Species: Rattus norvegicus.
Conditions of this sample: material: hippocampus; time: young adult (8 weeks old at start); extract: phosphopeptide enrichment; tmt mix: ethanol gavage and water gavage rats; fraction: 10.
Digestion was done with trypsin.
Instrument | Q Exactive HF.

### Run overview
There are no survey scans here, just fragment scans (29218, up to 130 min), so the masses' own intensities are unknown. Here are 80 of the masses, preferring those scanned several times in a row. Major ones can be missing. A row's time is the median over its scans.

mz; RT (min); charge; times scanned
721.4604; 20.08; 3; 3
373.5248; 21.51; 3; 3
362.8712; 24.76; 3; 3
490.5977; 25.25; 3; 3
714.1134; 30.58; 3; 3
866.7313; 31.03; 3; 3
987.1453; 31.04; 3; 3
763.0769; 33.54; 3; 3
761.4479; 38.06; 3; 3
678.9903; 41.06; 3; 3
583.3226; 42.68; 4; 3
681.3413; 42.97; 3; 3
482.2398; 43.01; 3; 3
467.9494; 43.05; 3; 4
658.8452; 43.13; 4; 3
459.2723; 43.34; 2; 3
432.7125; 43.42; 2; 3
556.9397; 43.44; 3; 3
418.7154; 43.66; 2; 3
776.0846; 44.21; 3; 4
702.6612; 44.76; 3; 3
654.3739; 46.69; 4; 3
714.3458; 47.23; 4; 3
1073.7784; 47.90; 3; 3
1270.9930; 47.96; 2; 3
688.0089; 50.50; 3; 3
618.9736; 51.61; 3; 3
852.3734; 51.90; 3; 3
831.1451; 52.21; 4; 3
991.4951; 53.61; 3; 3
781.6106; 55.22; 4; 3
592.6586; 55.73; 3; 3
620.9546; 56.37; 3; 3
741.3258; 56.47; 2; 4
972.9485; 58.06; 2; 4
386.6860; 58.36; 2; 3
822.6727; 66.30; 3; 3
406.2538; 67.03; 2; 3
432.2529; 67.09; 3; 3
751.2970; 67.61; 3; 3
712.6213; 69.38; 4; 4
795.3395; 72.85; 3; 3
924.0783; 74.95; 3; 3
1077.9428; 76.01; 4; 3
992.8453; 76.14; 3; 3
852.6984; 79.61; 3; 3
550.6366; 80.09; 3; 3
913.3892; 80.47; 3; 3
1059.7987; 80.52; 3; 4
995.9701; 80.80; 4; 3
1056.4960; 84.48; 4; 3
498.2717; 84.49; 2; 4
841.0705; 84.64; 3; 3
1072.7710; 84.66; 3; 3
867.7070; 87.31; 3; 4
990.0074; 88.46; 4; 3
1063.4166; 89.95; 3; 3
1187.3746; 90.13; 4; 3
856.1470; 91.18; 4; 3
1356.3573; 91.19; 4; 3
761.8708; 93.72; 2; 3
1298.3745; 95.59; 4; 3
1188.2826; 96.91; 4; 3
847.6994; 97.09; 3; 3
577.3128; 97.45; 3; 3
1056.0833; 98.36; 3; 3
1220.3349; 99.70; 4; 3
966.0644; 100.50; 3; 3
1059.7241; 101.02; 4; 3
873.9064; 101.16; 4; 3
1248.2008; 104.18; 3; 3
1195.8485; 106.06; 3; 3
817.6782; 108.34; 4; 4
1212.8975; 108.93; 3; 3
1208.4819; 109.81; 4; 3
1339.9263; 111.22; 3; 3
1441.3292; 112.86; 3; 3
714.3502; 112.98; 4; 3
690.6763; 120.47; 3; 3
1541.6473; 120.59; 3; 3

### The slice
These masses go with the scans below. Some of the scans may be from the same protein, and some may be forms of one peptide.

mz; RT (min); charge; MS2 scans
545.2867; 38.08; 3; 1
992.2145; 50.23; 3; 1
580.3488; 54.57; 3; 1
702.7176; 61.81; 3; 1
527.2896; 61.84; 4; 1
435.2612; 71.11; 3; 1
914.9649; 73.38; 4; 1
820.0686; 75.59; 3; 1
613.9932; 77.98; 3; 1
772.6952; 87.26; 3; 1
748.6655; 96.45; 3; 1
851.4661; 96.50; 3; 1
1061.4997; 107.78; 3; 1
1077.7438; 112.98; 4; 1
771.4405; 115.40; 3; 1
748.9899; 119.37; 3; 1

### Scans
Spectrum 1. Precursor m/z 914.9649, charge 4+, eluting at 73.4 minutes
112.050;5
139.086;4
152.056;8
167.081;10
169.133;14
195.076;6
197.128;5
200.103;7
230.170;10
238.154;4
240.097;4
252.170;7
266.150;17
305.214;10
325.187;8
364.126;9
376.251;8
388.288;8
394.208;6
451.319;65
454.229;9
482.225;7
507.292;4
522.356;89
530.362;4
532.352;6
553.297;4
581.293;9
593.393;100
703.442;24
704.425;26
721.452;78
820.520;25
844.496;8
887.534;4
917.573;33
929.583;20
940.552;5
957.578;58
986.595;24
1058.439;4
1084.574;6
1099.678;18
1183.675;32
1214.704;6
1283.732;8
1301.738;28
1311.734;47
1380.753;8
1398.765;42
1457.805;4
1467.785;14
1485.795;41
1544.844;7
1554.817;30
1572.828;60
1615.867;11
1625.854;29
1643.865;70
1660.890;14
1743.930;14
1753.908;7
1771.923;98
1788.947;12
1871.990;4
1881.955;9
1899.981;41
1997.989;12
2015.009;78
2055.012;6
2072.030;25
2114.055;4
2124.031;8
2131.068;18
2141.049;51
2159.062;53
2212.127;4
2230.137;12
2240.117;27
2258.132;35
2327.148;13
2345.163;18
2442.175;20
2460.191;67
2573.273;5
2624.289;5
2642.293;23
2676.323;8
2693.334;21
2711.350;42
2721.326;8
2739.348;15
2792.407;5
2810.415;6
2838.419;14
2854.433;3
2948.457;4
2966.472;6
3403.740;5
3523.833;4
Putative peptide: (+304.21)-ARPSQLPEQSSSAQQN(+0.98)GSVSDIS(+79.97)PVQAAK(+304.21) (prob. 0.85)
Labelled peaks: 169.13 is int. PV-CO, 197.13 is int. PV, 200.10 is int. AQ, 305.21 is cleaved tag, 325.19 is int. PVQ, 364.13 is int. S(+79.97)PV, 376.25 is b1, 451.32 is y1, 522.36 is y2, 532.35 is b2, 593.39 is y3, 703.44 is y4-H2O, 704.43 is y4-NH3, 721.45 is y4, 820.52 is y5, 844.50 is b5, 917.57 is y6, 929.58 is a6, 940.55 is b6-NH3, 957.58 is b6, 986.60 is y7-H3PO4, 1084.57 is y7, 1099.68 is y8-H3PO4, 1183.68 is b8, 1214.70 is y9-H3PO4, 1283.73 is a9, 1301.74 is y10-H3PO4, 1311.73 is b9, 1380.75 is b10-H2O, 1398.77 is b10, 1457.81 is a11, 1467.79 is b11-H2O, 1485.80 is b11, 1554.82 is b12-H2O, 1572.83 is b12, 1615.87 is a13, 1625.85 is b13-H2O, 1643.87 is b13, 1743.93 is a14, 1753.91 is b14-H2O, 1771.92 is b14, 1871.99 is a15, 1899.98 is b15, 1997.99 is b16-NH3, 2015.01 is b16, 2055.01 is b17-NH3, 2072.03 is b17, 2131.07 is a18, 2141.05 is b18-H2O, 2159.06 is b18, 2230.14 is a19, 2240.12 is b19-H2O, 2258.13 is b19, 2327.15 is b20-H2O, 2345.16 is b20, 2442.18 is b21-H2O, 2460.19 is b21, 2573.27 is b22, 2642.29 is b23-H3PO4, 2739.35 is b24-H3PO4, 2838.42 is b25-H3PO4, 2966.47 is b26-H3PO4

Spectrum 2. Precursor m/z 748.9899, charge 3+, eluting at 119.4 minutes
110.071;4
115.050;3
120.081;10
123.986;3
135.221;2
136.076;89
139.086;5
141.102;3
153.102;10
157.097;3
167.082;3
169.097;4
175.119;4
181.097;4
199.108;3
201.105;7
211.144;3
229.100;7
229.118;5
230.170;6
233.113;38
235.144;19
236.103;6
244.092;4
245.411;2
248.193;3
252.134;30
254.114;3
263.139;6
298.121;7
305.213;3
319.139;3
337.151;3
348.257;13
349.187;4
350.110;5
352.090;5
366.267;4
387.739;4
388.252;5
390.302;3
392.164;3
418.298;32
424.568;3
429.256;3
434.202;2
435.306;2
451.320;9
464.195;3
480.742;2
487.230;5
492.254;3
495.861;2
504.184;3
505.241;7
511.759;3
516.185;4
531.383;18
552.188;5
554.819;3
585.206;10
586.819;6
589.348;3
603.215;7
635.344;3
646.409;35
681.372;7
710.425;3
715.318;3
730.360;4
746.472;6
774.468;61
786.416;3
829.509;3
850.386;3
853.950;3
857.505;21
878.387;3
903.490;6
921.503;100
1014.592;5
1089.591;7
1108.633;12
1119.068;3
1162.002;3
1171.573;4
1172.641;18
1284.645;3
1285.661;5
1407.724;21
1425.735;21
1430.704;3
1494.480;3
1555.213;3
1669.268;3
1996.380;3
Putative peptide: (+304.21)-ILDQM(+15.99)PAT(+79.97)PSS(+79.97)PMYVD (prob. 0.85); else (+304.21)-ILDQM(+15.99)PAT(+79.97)PS(+79.97)SPMYVD (prob. 0.10)
The fragments leave the site open.
Labelled peaks for the leading candidate: 136.08 is Y immonium, 141.10 is int. PA-CO, 169.10 is int. PA, 201.11 is int. PM-CO, 229.10 is int. PM, 229.12 is int. LD, 233.11 is y2, 235.14 is int. YV-CO, 244.09 is int. DQ, 263.14 is int. YV, 305.21 is cleaved tag, 350.11 is int. PAT(+79.97), 352.09 is int. PSS(+79.97), 390.30 is a1, 392.16 is int. PMY, 418.30 is b1, 531.38 is b2, 646.41 is b3, 746.47 is a4, 774.47 is b4, 857.51 is b5-CH4SO, 903.49 is b5-H2O, 921.50 is b5, 1089.59 is b7

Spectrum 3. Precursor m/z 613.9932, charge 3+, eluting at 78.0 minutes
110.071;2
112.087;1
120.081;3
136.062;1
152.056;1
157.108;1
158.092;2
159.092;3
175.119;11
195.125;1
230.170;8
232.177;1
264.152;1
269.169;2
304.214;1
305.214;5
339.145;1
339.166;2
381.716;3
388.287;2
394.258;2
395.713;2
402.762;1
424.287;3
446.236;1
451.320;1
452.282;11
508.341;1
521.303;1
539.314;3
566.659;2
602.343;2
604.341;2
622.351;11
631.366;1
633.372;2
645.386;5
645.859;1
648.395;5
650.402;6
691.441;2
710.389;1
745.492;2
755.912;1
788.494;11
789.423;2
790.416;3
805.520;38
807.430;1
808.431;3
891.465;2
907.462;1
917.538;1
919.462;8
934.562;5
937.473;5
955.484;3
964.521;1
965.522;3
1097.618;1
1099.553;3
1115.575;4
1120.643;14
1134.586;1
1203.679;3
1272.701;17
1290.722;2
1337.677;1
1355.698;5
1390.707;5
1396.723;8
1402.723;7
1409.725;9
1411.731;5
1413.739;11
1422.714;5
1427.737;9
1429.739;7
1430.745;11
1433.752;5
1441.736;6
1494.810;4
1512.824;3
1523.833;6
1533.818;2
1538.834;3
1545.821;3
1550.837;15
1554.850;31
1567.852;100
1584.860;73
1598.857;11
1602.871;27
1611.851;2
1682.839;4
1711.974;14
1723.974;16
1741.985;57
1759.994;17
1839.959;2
Putative peptide: (+304.21)-FST(+79.97)WEPTK(+304.21)R (prob. 0.99)
Labelled peaks: 112.09 is R-NH3 immonium, 120.08 is F immonium, 157.11 is y1-H2O, 158.09 is y1-NH3, 159.09 is W immonium, 175.12 is y1, 304.21 is y2(2+), 305.21 is cleaved tag, 394.26 is y4-H2O(2+), 424.29 is a1, 452.28 is b1, 521.30 is b2-H2O, 539.31 is b2, 602.34 is y7-H3PO4(2+), 622.35 is b3-H3PO4, 645.86 is y8-H3PO4(2+), 691.44 is y3-NH3, 788.49 is y4-NH3, 805.52 is y4, 808.43 is b4-H3PO4, 917.54 is y5-NH3, 934.56 is y5, 937.47 is b5-H3PO4, 1120.64 is y6, 1203.68 is y7-H3PO4, 1290.72 is y8-H3PO4, 1839.96 is precursor

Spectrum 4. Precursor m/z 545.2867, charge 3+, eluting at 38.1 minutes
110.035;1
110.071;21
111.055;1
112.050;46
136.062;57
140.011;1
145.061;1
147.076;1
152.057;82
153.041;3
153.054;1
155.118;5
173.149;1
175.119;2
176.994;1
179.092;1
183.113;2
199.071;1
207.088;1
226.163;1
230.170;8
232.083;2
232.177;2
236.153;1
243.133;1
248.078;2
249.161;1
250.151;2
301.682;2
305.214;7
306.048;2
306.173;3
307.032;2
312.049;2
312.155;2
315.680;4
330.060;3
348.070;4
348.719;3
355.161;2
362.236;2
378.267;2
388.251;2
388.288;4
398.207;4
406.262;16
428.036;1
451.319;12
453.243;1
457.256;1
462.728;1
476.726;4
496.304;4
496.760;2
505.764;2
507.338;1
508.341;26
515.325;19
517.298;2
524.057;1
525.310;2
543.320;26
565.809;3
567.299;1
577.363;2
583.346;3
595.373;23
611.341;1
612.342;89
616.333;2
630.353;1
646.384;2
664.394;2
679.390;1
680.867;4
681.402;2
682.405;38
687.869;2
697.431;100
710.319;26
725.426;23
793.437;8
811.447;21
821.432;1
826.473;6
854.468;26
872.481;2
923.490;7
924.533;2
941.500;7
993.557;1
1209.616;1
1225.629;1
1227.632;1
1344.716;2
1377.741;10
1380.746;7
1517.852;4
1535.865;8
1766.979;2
Putative peptide: (+304.21)-THS(+79.97)IESSGK(+304.21) (prob. 0.99)
Labelled peaks: 110.07 is H immonium, 145.06 is int. SG, 226.16 is y1(2+), 243.13 is int. IE, 305.21 is cleaved tag, 378.27 is a1, 406.26 is b1, 451.32 is y1, 476.73 is b5(2+), 508.34 is y2, 515.33 is a2, 525.31 is b2-H2O, 543.32 is b2, 565.81 is y8-H3PO4(2+), 577.36 is y3-H2O, 595.37 is y3, 612.34 is b3-H3PO4, 664.39 is y4-H2O, 682.41 is y4, 710.32 is b3, 725.43 is b4-H3PO4, 793.44 is y5-H2O, 811.45 is y5, 854.47 is b5-H3PO4, 924.53 is y6, 941.50 is b6-H3PO4, 993.56 is y7-H3PO4

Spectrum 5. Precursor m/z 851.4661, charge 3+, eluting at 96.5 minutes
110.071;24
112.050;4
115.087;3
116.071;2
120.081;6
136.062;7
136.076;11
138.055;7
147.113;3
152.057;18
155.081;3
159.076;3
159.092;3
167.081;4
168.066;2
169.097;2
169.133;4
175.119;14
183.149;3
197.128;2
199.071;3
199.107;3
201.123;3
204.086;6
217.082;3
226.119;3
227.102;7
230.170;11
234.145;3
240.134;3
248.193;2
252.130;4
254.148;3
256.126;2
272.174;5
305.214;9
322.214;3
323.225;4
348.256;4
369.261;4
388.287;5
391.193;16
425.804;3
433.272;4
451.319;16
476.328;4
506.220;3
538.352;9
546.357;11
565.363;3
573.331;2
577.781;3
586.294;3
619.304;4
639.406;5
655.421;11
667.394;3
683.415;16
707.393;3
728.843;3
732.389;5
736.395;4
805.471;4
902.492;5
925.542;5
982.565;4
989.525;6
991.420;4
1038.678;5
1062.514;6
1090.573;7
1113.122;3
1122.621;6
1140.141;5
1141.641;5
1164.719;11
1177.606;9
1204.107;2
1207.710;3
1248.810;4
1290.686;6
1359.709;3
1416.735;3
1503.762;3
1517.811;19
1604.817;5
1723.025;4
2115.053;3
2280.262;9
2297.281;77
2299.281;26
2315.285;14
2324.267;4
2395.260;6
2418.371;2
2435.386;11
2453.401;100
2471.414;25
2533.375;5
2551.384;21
Putative peptide: (+304.21)-K(+304.21)LTSGS(+79.97)LSTSGILLDSER (prob. 0.99)
Labelled peaks: 175.12 is y1, 305.21 is cleaved tag, 369.26 is b1(2+), 391.19 is y3, 425.80 is b2(2+), 476.33 is b3(2+), 506.22 is y4, 619.30 is y5, 639.41 is b7-H3PO4(2+), 732.39 is y6, 805.47 is b11-H3PO4(2+), 902.49 is y8, 989.53 is y9, 1038.68 is b4, 1090.57 is y10, 1164.72 is b6-H3PO4, 1177.61 is y11, 1290.69 is y12, 1359.71 is y13-H3PO4, 1416.74 is y14-H3PO4, 1503.76 is y15-H3PO4, 1604.82 is y16-H3PO4, 1723.03 is b12-H3PO4

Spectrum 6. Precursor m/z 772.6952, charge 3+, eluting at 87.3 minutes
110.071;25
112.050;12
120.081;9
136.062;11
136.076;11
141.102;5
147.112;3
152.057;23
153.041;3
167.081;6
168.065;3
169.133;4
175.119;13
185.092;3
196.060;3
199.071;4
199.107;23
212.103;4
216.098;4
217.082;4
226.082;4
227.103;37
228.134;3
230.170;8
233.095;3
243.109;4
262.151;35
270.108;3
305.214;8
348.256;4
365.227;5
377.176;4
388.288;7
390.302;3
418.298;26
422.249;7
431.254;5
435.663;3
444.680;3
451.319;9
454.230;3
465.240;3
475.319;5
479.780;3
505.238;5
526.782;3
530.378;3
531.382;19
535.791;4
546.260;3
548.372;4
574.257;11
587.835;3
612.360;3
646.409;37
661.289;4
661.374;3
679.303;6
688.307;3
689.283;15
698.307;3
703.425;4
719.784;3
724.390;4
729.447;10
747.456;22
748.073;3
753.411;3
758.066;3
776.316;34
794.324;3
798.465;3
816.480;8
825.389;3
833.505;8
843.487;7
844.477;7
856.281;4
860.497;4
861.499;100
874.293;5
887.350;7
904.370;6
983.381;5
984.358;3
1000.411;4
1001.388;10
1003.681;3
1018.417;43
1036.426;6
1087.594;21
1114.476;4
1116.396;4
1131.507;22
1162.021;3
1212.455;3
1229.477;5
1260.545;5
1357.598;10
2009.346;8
Putative peptide: (+304.21)-LLDTNPEINQSDS(+79.97)QDSR (prob. 0.99)
Labelled peaks: 175.12 is y1, 199.07 is int. DT-H2O, 199.11 is int. PE-CO, 212.10 is int. NP, 216.10 is int. TN, 217.08 is int. DT, 227.10 is int. PE, 228.13 is int. IN, 243.11 is int. NQ, 262.15 is y2, 305.21 is cleaved tag, 377.18 is y3, 390.30 is a1, 418.30 is b1, 454.23 is int. NPEI, 505.24 is y4, 531.38 is b2, 574.26 is y5-H3PO4, 646.41 is b3, 679.30 is y12-H3PO4(2+), 689.28 is y6-H3PO4, 729.45 is b4-H2O, 747.46 is b4, 776.32 is y7-H3PO4, 833.51 is a5, 843.49 is b5-H2O, 844.48 is b5-NH3, 856.28 is y7-H2O, 861.50 is b5, 874.29 is y7, 904.37 is y8-H3PO4, 1018.42 is y9-H3PO4, 1087.59 is b7, 1116.40 is y9, 1131.51 is y10-H3PO4, 1212.46 is y10-NH3, 1229.48 is y10, 1260.55 is y11-H3PO4, 1357.60 is y12-H3PO4

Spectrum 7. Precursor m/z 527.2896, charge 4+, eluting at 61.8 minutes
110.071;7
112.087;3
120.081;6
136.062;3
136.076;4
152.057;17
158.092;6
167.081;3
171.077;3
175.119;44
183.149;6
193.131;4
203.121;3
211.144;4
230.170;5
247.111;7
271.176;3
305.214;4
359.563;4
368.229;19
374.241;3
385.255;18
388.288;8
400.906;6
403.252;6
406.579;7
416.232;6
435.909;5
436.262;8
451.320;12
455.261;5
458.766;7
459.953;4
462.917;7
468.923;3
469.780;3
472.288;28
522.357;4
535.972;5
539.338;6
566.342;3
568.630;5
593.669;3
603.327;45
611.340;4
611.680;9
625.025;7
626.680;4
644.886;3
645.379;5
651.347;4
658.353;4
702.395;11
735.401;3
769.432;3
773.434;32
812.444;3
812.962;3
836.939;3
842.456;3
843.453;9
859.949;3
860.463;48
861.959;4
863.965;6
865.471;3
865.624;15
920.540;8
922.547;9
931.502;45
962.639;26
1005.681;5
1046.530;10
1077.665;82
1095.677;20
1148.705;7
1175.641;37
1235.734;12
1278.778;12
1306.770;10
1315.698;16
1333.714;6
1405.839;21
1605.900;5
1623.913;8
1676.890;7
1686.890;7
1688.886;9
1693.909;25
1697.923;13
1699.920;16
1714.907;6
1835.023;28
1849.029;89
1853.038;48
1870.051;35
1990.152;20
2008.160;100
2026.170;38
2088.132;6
Putative peptide: (+304.21)-RK(+304.21)S(+79.97)DASAVMSPLR (prob. 0.99)
Labelled peaks: 112.09 is R-NH3 immonium, 158.09 is y1-NH3, 175.12 is y1, 183.15 is int. PL-CO, 193.13 is y3(2+), 211.14 is int. PL, 271.18 is y2-NH3, 305.21 is cleaved tag, 368.23 is y3-NH3, 385.26 is y3, 416.23 is b5(3+), 455.26 is y4-NH3, 468.92 is b7(3+), 472.29 is y4, 539.34 is b4-H3PO4(2+), 603.33 is y5, 658.35 is b6-H2O(2+), 702.40 is y6, 773.43 is y7, 842.46 is y8-H2O, 860.46 is y8, 865.62 is a2, 931.50 is y9, 962.64 is b3-H3PO4, 1046.53 is y10, 1077.67 is b4-H3PO4, 1148.71 is b5-H3PO4, 1175.64 is b4, 1235.73 is b6-H3PO4, 1306.77 is b7-H3PO4, 1315.70 is b6-H2O, 1333.71 is b6, 1405.84 is b8-H3PO4, 1623.91 is b10-H3PO4

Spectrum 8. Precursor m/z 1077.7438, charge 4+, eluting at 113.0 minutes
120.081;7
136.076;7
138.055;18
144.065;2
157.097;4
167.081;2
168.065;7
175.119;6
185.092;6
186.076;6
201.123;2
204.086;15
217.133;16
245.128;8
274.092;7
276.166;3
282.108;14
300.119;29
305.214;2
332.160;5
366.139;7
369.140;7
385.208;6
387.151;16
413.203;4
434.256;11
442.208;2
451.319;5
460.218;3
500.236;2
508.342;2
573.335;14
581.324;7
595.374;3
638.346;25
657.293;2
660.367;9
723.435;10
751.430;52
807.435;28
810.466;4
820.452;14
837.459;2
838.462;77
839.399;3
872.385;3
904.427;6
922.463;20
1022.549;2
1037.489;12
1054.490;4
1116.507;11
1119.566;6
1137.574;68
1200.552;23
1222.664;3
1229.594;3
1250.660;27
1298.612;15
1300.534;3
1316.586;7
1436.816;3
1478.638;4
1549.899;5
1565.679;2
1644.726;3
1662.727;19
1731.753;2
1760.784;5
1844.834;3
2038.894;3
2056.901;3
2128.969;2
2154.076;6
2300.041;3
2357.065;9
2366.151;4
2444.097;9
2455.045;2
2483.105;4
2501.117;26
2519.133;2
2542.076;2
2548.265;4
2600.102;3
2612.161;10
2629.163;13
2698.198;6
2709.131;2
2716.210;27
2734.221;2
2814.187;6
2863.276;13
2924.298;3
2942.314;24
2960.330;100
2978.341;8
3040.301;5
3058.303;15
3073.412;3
Putative peptide: (+304.21)-EFGISPSDIPFSQGSGSRPDLS(+79.97)PSYDYDDFSPSITR (prob. 0.99)
Labelled peaks: 120.08 is F immonium, 136.08 is Y immonium, 157.10 is int. SP-CO, 167.08 is int. SP-H2O, 175.12 is y1, 185.09 is int. SP, 201.12 is int. IS, 217.13 is int. PF-CO, 245.13 is int. PF, 276.17 is y2, 282.11 is int. PSD-H2O, 300.12 is int. PSD, 305.21 is cleaved tag, 332.16 is int. PFS, 385.21 is int. ISPS, 387.15 is int. SPSD, 413.20 is int. PSDI, 434.26 is b1, 460.22 is int. PFSQ, 573.34 is y5, 581.32 is b2, 638.35 is b3, 660.37 is y6, 723.44 is a4, 751.43 is b4, 807.44 is y7, 810.47 is a5, 820.45 is b5-H2O, 838.46 is b5, 922.46 is y8, 1022.55 is b7, 1037.49 is y9, 1119.57 is b8-H2O, 1137.57 is b8, 1200.55 is y10, 1222.66 is a9, 1250.66 is b9, 1478.64 is y12, 1565.68 is y13, 1644.73 is y14-H2O, 1662.73 is y14, 1731.75 is y15-H3PO4, 1844.83 is y16-H3PO4, 2056.90 is y18-H3PO4, 2154.08 is b18, 2300.04 is y20-H3PO4, 2357.07 is y21-H3PO4, 2366.15 is b20, 2444.10 is y22-H3PO4, 2455.05 is y21, 2501.12 is y23-H3PO4, 2542.08 is y22, 2548.27 is b22-H3PO4, 2709.13 is y24-H2O, 2716.21 is y25-H3PO4, 2814.19 is y25, 2863.28 is y26-H3PO4, 2960.33 is y27-H3PO4, 3040.30 is y27-H2O, 3058.30 is y27, 3073.41 is y28-H3PO4

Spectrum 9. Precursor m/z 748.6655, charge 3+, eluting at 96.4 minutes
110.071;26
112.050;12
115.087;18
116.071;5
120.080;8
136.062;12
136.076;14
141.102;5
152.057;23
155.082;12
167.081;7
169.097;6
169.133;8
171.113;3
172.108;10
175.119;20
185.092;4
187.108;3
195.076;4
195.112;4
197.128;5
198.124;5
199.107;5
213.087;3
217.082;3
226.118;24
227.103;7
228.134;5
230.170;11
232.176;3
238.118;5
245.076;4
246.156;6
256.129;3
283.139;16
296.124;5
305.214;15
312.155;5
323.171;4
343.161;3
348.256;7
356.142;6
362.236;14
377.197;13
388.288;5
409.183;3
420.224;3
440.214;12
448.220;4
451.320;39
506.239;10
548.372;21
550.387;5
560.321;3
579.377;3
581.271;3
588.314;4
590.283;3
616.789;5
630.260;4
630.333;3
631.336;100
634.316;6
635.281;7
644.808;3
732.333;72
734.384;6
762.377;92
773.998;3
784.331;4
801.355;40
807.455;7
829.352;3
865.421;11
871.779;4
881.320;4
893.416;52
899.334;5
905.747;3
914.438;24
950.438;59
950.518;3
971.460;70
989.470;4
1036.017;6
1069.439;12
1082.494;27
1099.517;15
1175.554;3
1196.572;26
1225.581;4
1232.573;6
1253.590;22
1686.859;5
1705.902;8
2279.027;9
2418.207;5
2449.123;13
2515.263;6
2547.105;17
Putative peptide: (+304.21)-GPGDMMGPQGLS(+79.97)PEEMAR (prob. 0.99)
Labelled peaks: 155.08 is int. PG, 171.11 is int. GL, 175.12 is y1, 198.12 is int. PQ-CO, 199.11 is int. PE-CO, 226.12 is int. PQ, 227.10 is int. PE, 246.16 is y2, 283.14 is int. GPQ, 305.21 is cleaved tag, 362.24 is b1, 377.20 is y3, 506.24 is y4, 631.34 is b4, 635.28 is y5, 732.33 is y6, 734.38 is a5, 762.38 is b5, 801.36 is y7-H3PO4, 865.42 is a6, 881.32 is y7-H2O, 893.42 is b6, 899.33 is y7, 914.44 is y8-H3PO4, 950.44 is b7, 971.46 is y9-H3PO4, 1069.44 is y9, 1099.52 is y10-H3PO4, 1175.55 is b9, 1196.57 is y11-H3PO4, 1232.57 is b10, 1253.59 is y12-H3PO4

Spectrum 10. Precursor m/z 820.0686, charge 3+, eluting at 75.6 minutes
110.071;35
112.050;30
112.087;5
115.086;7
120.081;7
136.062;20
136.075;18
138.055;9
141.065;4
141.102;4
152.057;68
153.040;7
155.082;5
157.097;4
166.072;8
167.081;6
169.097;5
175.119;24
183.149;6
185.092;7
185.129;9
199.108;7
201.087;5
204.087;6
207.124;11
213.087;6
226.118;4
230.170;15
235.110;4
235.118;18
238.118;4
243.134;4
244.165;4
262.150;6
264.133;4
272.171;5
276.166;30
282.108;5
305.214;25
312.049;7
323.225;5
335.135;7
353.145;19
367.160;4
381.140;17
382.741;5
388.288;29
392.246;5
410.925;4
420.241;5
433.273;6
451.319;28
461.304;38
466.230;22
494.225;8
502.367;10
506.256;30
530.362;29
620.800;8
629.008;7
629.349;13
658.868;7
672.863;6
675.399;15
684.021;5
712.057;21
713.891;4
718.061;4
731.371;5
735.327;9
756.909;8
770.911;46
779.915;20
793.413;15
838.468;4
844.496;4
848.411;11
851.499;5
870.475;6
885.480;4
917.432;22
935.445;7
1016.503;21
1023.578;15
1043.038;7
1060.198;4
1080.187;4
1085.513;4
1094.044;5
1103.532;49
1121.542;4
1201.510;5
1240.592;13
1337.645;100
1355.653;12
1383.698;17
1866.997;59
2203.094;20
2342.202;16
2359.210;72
Putative peptide: no confident match

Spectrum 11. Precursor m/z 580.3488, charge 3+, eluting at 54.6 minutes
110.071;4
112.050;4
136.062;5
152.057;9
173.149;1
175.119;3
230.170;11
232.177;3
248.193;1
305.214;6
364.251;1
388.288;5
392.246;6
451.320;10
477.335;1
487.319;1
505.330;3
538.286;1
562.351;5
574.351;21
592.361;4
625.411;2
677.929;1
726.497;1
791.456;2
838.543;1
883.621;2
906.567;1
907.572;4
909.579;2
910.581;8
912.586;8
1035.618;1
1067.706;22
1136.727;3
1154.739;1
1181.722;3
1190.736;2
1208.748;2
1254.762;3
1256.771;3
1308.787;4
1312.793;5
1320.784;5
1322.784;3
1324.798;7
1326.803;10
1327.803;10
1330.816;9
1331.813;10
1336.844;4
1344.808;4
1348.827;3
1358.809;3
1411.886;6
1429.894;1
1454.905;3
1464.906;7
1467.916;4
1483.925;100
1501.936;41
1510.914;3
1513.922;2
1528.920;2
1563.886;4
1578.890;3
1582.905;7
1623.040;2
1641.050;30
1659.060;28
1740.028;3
Putative peptide: (+304.21)-SLS(+79.97)PSK(+304.21)K(+304.21) (prob. 0.75); else (+304.21)-SIS(+79.97)PSK(+304.21)K(+304.21) (prob. 0.10)
The I/L forms fit the peaks equally well.
Labelled peaks for the leading candidate: 305.21 is cleaved tag, 364.25 is a1, 392.25 is b1, 451.32 is y1, 477.34 is a2, 487.32 is b2-H2O, 505.33 is b2, 625.41 is y6-H3PO4(2+), 883.62 is y2, 1067.71 is y4, 1136.73 is y5-H3PO4, 1190.74 is b6-H3PO4

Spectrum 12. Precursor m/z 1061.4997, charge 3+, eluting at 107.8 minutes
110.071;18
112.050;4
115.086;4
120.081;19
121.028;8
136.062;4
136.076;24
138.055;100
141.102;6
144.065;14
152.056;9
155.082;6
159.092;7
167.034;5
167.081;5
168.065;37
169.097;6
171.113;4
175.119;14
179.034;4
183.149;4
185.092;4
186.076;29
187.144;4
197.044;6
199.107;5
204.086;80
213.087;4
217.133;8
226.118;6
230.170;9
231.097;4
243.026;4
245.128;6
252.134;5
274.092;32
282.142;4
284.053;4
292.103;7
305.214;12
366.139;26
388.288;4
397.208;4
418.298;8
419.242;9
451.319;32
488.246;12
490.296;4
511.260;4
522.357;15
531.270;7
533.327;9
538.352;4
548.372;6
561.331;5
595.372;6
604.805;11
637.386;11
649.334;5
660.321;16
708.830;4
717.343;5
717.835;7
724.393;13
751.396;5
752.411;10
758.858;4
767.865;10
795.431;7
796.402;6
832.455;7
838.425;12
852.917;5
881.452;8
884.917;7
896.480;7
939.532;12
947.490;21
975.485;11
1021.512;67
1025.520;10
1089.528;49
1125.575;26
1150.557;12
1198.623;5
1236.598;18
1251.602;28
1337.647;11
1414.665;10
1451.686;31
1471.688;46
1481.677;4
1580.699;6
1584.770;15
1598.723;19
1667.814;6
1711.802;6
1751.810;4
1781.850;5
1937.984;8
Putative peptide: (+304.21)-LDW(+31.99)SHNFTNM(+15.99)LGYTEPQFTELMR (prob. 0.90)
Labelled peaks: 110.07 is H immonium, 120.08 is F immonium, 136.08 is Y immonium, 159.09 is W immonium, 171.11 is int. LG, 175.12 is y1, 213.09 is int. TE-H2O, 226.12 is int. PQ, 231.10 is int. TE, 305.21 is cleaved tag, 418.30 is b1, 419.24 is y3, 488.25 is b5(2+), 511.26 is y8(2+), 533.33 is b2, 649.33 is y5, 660.32 is b8-H2O(2+), 717.34 is b9-H2O(2+), 717.84 is b9-NH3(2+), 751.40 is b3, 796.40 is y6, 838.43 is b4, 884.92 is b12(2+), 947.49 is a5, 975.49 is b5, 1021.51 is y8, 1089.53 is b6, 1150.56 is y9, 1236.60 is b7, 1251.60 is y10, 1337.65 is b8, 1414.67 is y11, 1451.69 is b9, 1471.69 is y12, 1580.70 is b10-H2O, 1584.77 is y13, 1598.72 is b10, 1667.81 is y14-CH4SO, 1711.80 is b11, 1751.81 is b12-NH3, 1781.85 is y15-CH4SO

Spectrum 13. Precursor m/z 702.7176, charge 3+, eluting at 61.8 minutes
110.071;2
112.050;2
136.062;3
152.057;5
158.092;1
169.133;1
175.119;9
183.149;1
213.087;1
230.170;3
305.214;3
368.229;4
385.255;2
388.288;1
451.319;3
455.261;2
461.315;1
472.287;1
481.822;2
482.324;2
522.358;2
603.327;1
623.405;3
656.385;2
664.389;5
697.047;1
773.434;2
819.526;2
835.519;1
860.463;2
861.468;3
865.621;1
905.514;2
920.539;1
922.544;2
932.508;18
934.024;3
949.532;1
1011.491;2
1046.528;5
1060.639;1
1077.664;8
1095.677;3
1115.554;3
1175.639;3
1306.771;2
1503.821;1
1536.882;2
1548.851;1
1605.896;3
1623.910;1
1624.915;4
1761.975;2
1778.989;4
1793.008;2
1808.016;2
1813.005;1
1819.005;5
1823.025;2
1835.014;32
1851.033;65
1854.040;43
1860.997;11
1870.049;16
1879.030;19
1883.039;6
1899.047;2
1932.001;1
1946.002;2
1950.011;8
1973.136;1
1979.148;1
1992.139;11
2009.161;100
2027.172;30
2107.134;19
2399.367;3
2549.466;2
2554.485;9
The same neutral mass as scan 7, at another charge and at about the same time. The peaks in common include that scan's b4, y1, y3, y4, y5, y7, y8 and y10.
Putative peptide: (+304.21)-RK(+304.21)S(+79.97)DASAVMSPLR (prob. 0.90)
Labelled peaks: 158.09 is y1-NH3, 175.12 is y1, 305.21 is cleaved tag, 368.23 is y3-NH3, 385.26 is y3, 455.26 is y4-NH3, 461.32 is b1, 472.29 is y4, 481.82 is b3-H3PO4(2+), 482.32 is b3-H3PO4(2+) 13C, 603.33 is y5, 697.05 is precursor-NH3(3+), 773.43 is y7, 860.46 is y8, 865.62 is a2, 1046.53 is y10, 1077.66 is b4-H3PO4, 1115.55 is y11-H3PO4, 1175.64 is b4, 1306.77 is b7-H3PO4, 1503.82 is b8, 1536.88 is b9-H3PO4, 1623.91 is b10-H3PO4

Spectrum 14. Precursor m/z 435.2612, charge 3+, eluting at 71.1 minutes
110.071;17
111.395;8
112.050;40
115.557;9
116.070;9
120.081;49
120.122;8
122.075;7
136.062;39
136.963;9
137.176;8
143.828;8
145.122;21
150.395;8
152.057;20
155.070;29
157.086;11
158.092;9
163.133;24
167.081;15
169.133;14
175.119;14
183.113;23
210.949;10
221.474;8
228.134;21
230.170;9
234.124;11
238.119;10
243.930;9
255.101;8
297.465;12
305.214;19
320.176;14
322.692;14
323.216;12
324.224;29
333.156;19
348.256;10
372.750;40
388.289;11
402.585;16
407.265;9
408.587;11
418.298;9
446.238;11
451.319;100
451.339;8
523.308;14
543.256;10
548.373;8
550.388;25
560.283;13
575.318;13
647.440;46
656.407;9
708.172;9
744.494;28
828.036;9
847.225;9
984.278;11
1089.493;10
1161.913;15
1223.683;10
Putative peptide: LNFANPPVK(+304.21) (prob. 0.99)
Labelled peaks: 120.08 is F immonium, 228.13 is b2, 305.21 is cleaved tag, 324.22 is y3(2+), 333.16 is int. NFA, 372.75 is y4(2+), 446.24 is b4, 451.32 is y1, 543.26 is b5-NH3, 550.39 is y2, 560.28 is b5, 647.44 is y3, 744.49 is y4

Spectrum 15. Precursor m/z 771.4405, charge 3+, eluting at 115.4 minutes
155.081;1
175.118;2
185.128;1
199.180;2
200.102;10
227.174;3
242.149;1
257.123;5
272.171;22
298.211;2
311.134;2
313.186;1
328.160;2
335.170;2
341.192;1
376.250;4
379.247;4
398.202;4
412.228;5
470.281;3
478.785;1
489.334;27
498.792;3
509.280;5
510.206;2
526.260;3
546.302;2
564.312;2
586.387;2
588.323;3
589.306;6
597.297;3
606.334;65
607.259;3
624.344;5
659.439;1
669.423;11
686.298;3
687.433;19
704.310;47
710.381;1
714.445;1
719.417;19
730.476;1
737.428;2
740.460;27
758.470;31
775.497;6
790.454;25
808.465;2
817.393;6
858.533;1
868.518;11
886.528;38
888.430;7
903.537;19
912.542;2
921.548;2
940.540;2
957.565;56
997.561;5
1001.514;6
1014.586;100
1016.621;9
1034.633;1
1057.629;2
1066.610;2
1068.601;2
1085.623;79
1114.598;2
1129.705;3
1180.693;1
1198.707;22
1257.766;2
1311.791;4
Putative peptide: (+304.21)-ALPTAQAGALLLALPPAS(+79.97)PR (prob. 0.99)
Labelled peaks: 175.12 is y1, 185.13 is int. AL, 199.18 is int. LL-CO, 200.10 is int. AQ, 227.17 is int. LL, 242.15 is int. GAL, 257.12 is int. QAG, 272.17 is y2, 298.21 is int. ALL, 313.19 is int. AGAL, 328.16 is int. AQAG, 341.19 is y3-H3PO4, 376.25 is b1, 398.20 is int. PTAQ, 412.23 is y4-H3PO4, 489.33 is b2, 509.28 is y5-H3PO4, 510.21 is y4, 526.26 is int. PTAQAG, 586.39 is b3, 606.33 is y6-H3PO4, 607.26 is y5, 659.44 is a4, 669.42 is b4-H2O, 686.30 is y6-H2O, 687.43 is b4, 704.31 is y6, 719.42 is y7-H3PO4, 730.48 is a5, 740.46 is b5-H2O, 758.47 is b5, 790.45 is y8-H3PO4, 817.39 is y7, 858.53 is a6, 868.52 is b6-H2O, 886.53 is b6, 888.43 is y8, 903.54 is y9-H3PO4, 940.54 is b7-NH3, 957.57 is b7, 997.56 is b8-NH3, 1001.51 is y9, 1014.59 is b8, 1016.62 is y10-H3PO4, 1057.63 is a9, 1068.60 is b9-NH3, 1085.62 is b9, 1114.60 is y10, 1129.71 is y11-H3PO4, 1180.69 is b10-H2O, 1198.71 is b10, 1257.77 is y13-H3PO4, 1311.79 is b11

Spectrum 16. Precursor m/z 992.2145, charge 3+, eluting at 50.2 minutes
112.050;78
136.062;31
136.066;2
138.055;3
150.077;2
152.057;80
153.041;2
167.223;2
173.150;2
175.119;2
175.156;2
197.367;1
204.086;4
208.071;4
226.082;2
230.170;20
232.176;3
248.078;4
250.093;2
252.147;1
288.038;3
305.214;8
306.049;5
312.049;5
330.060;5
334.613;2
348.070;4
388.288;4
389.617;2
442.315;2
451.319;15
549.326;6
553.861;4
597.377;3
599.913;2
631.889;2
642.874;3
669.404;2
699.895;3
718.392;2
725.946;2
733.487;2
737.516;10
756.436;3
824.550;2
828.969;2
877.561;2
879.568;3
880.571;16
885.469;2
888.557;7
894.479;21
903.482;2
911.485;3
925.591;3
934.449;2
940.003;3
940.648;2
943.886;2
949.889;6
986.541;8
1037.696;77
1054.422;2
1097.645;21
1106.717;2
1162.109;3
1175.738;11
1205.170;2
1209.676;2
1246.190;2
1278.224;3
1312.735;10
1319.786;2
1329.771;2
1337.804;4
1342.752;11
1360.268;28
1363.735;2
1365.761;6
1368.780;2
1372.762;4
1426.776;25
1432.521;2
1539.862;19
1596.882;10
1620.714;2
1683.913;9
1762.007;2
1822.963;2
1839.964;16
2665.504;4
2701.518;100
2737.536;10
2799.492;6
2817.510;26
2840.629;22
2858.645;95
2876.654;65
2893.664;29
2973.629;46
Putative peptide: (+304.21)-K(+304.21)STGDSQNLGSSS(+79.97)PGK(+304.21)K(+304.21) (prob. 0.98)
Labelled peaks: 305.21 is cleaved tag, 442.32 is y2(2+), 451.32 is y1, 549.33 is b5(2+), 553.86 is y5-H3PO4(2+), 597.38 is y6-H3PO4(2+), 669.40 is y8-H3PO4(2+), 718.39 is y8(2+), 725.95 is y9-H3PO4(2+), 737.52 is b1, 824.55 is b2, 925.59 is b3, 940.65 is y3, 986.54 is precursor-NH3(3+), 1037.70 is y4, 1097.65 is b5, 1106.72 is y5-H3PO4, 1312.74 is b7, 1337.80 is y8-H3PO4, 1426.78 is b8, 1539.86 is b9, 1596.88 is b10, 1683.91 is b11, 1839.96 is b13-H3PO4

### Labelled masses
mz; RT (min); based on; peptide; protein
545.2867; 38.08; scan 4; (+304.21)-THS(+79.97)IESSGK(+304.21); Map2k4
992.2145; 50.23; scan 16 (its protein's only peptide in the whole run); (+304.21)-K(+304.21)STGDSQNLGSSS(+79.97)PGK(+304.21)K(+304.21); Gas7 (rests on one peptide)
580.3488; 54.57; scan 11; (+304.21)-SLS(+79.97)PSK(+304.21)K(+304.21) (I or L uncertain); Thrap3
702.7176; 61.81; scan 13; (+304.21)-RK(+304.21)S(+79.97)DASAVMSPLR; Dennd5a
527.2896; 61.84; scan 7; (+304.21)-RK(+304.21)S(+79.97)DASAVMSPLR; Dennd5a
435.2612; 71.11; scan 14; LNFANPPVK(+304.21); Map2k4
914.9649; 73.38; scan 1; (+304.21)-ARPSQLPEQSSSAQQN(+0.98)GSVSDIS(+79.97)PVQAAK(+304.21); Kinesin-like protein (A6I5I0)
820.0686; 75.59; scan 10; unknown; -
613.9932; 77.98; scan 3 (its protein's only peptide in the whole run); (+304.21)-FST(+79.97)WEPTK(+304.21)R; Usp22 (rests on one peptide)
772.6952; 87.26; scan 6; (+304.21)-LLDTNPEINQSDS(+79.97)QDSR; Trip12
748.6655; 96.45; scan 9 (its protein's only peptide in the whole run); (+304.21)-GPGDMMGPQGLS(+79.97)PEEMAR; Bcl9l (rests on one peptide)
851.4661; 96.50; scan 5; (+304.21)-K(+304.21)LTSGS(+79.97)LSTSGILLDSER; Dennd5a
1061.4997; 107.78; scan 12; (+304.21)-LDW(+31.99)SHNFTNM(+15.99)LGYTEPQFTELMR; a variant or close relative of Cs
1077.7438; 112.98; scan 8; (+304.21)-EFGISPSDIPFSQGSGSRPDLS(+79.97)PSYDYDDFSPSITR; Kinesin-like protein (A6I5I0)
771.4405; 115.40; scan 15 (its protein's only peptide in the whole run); (+304.21)-ALPTAQAGALLLALPPAS(+79.97)PR; Irgq (rests on one peptide)
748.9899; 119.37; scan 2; (+304.21)-ILDQM(+15.99)PAT(+79.97)PSS(+79.97)PMYVD (site uncertain); Map2k4

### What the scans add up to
- Scans 1 and 8: 2 peptides of Kinesin-like protein (rCG_44775, A6I5I0). These scans cover residues 117-145 and 551-586 of its 743 residues.
- Scans 2, 4 and 14: 3 peptides of mitogen-activated protein kinase kinase (Map2k4, A0ABK0L269). These scans cover residues 44-52, 114-122 and 420-435 of its 435 residues.
- Scans 5, 7 and 13: 2 peptides of DENN domain-containing protein 5A (Dennd5a, G3V7Q0). These scans cover residues 831-861 of its 1287 residues.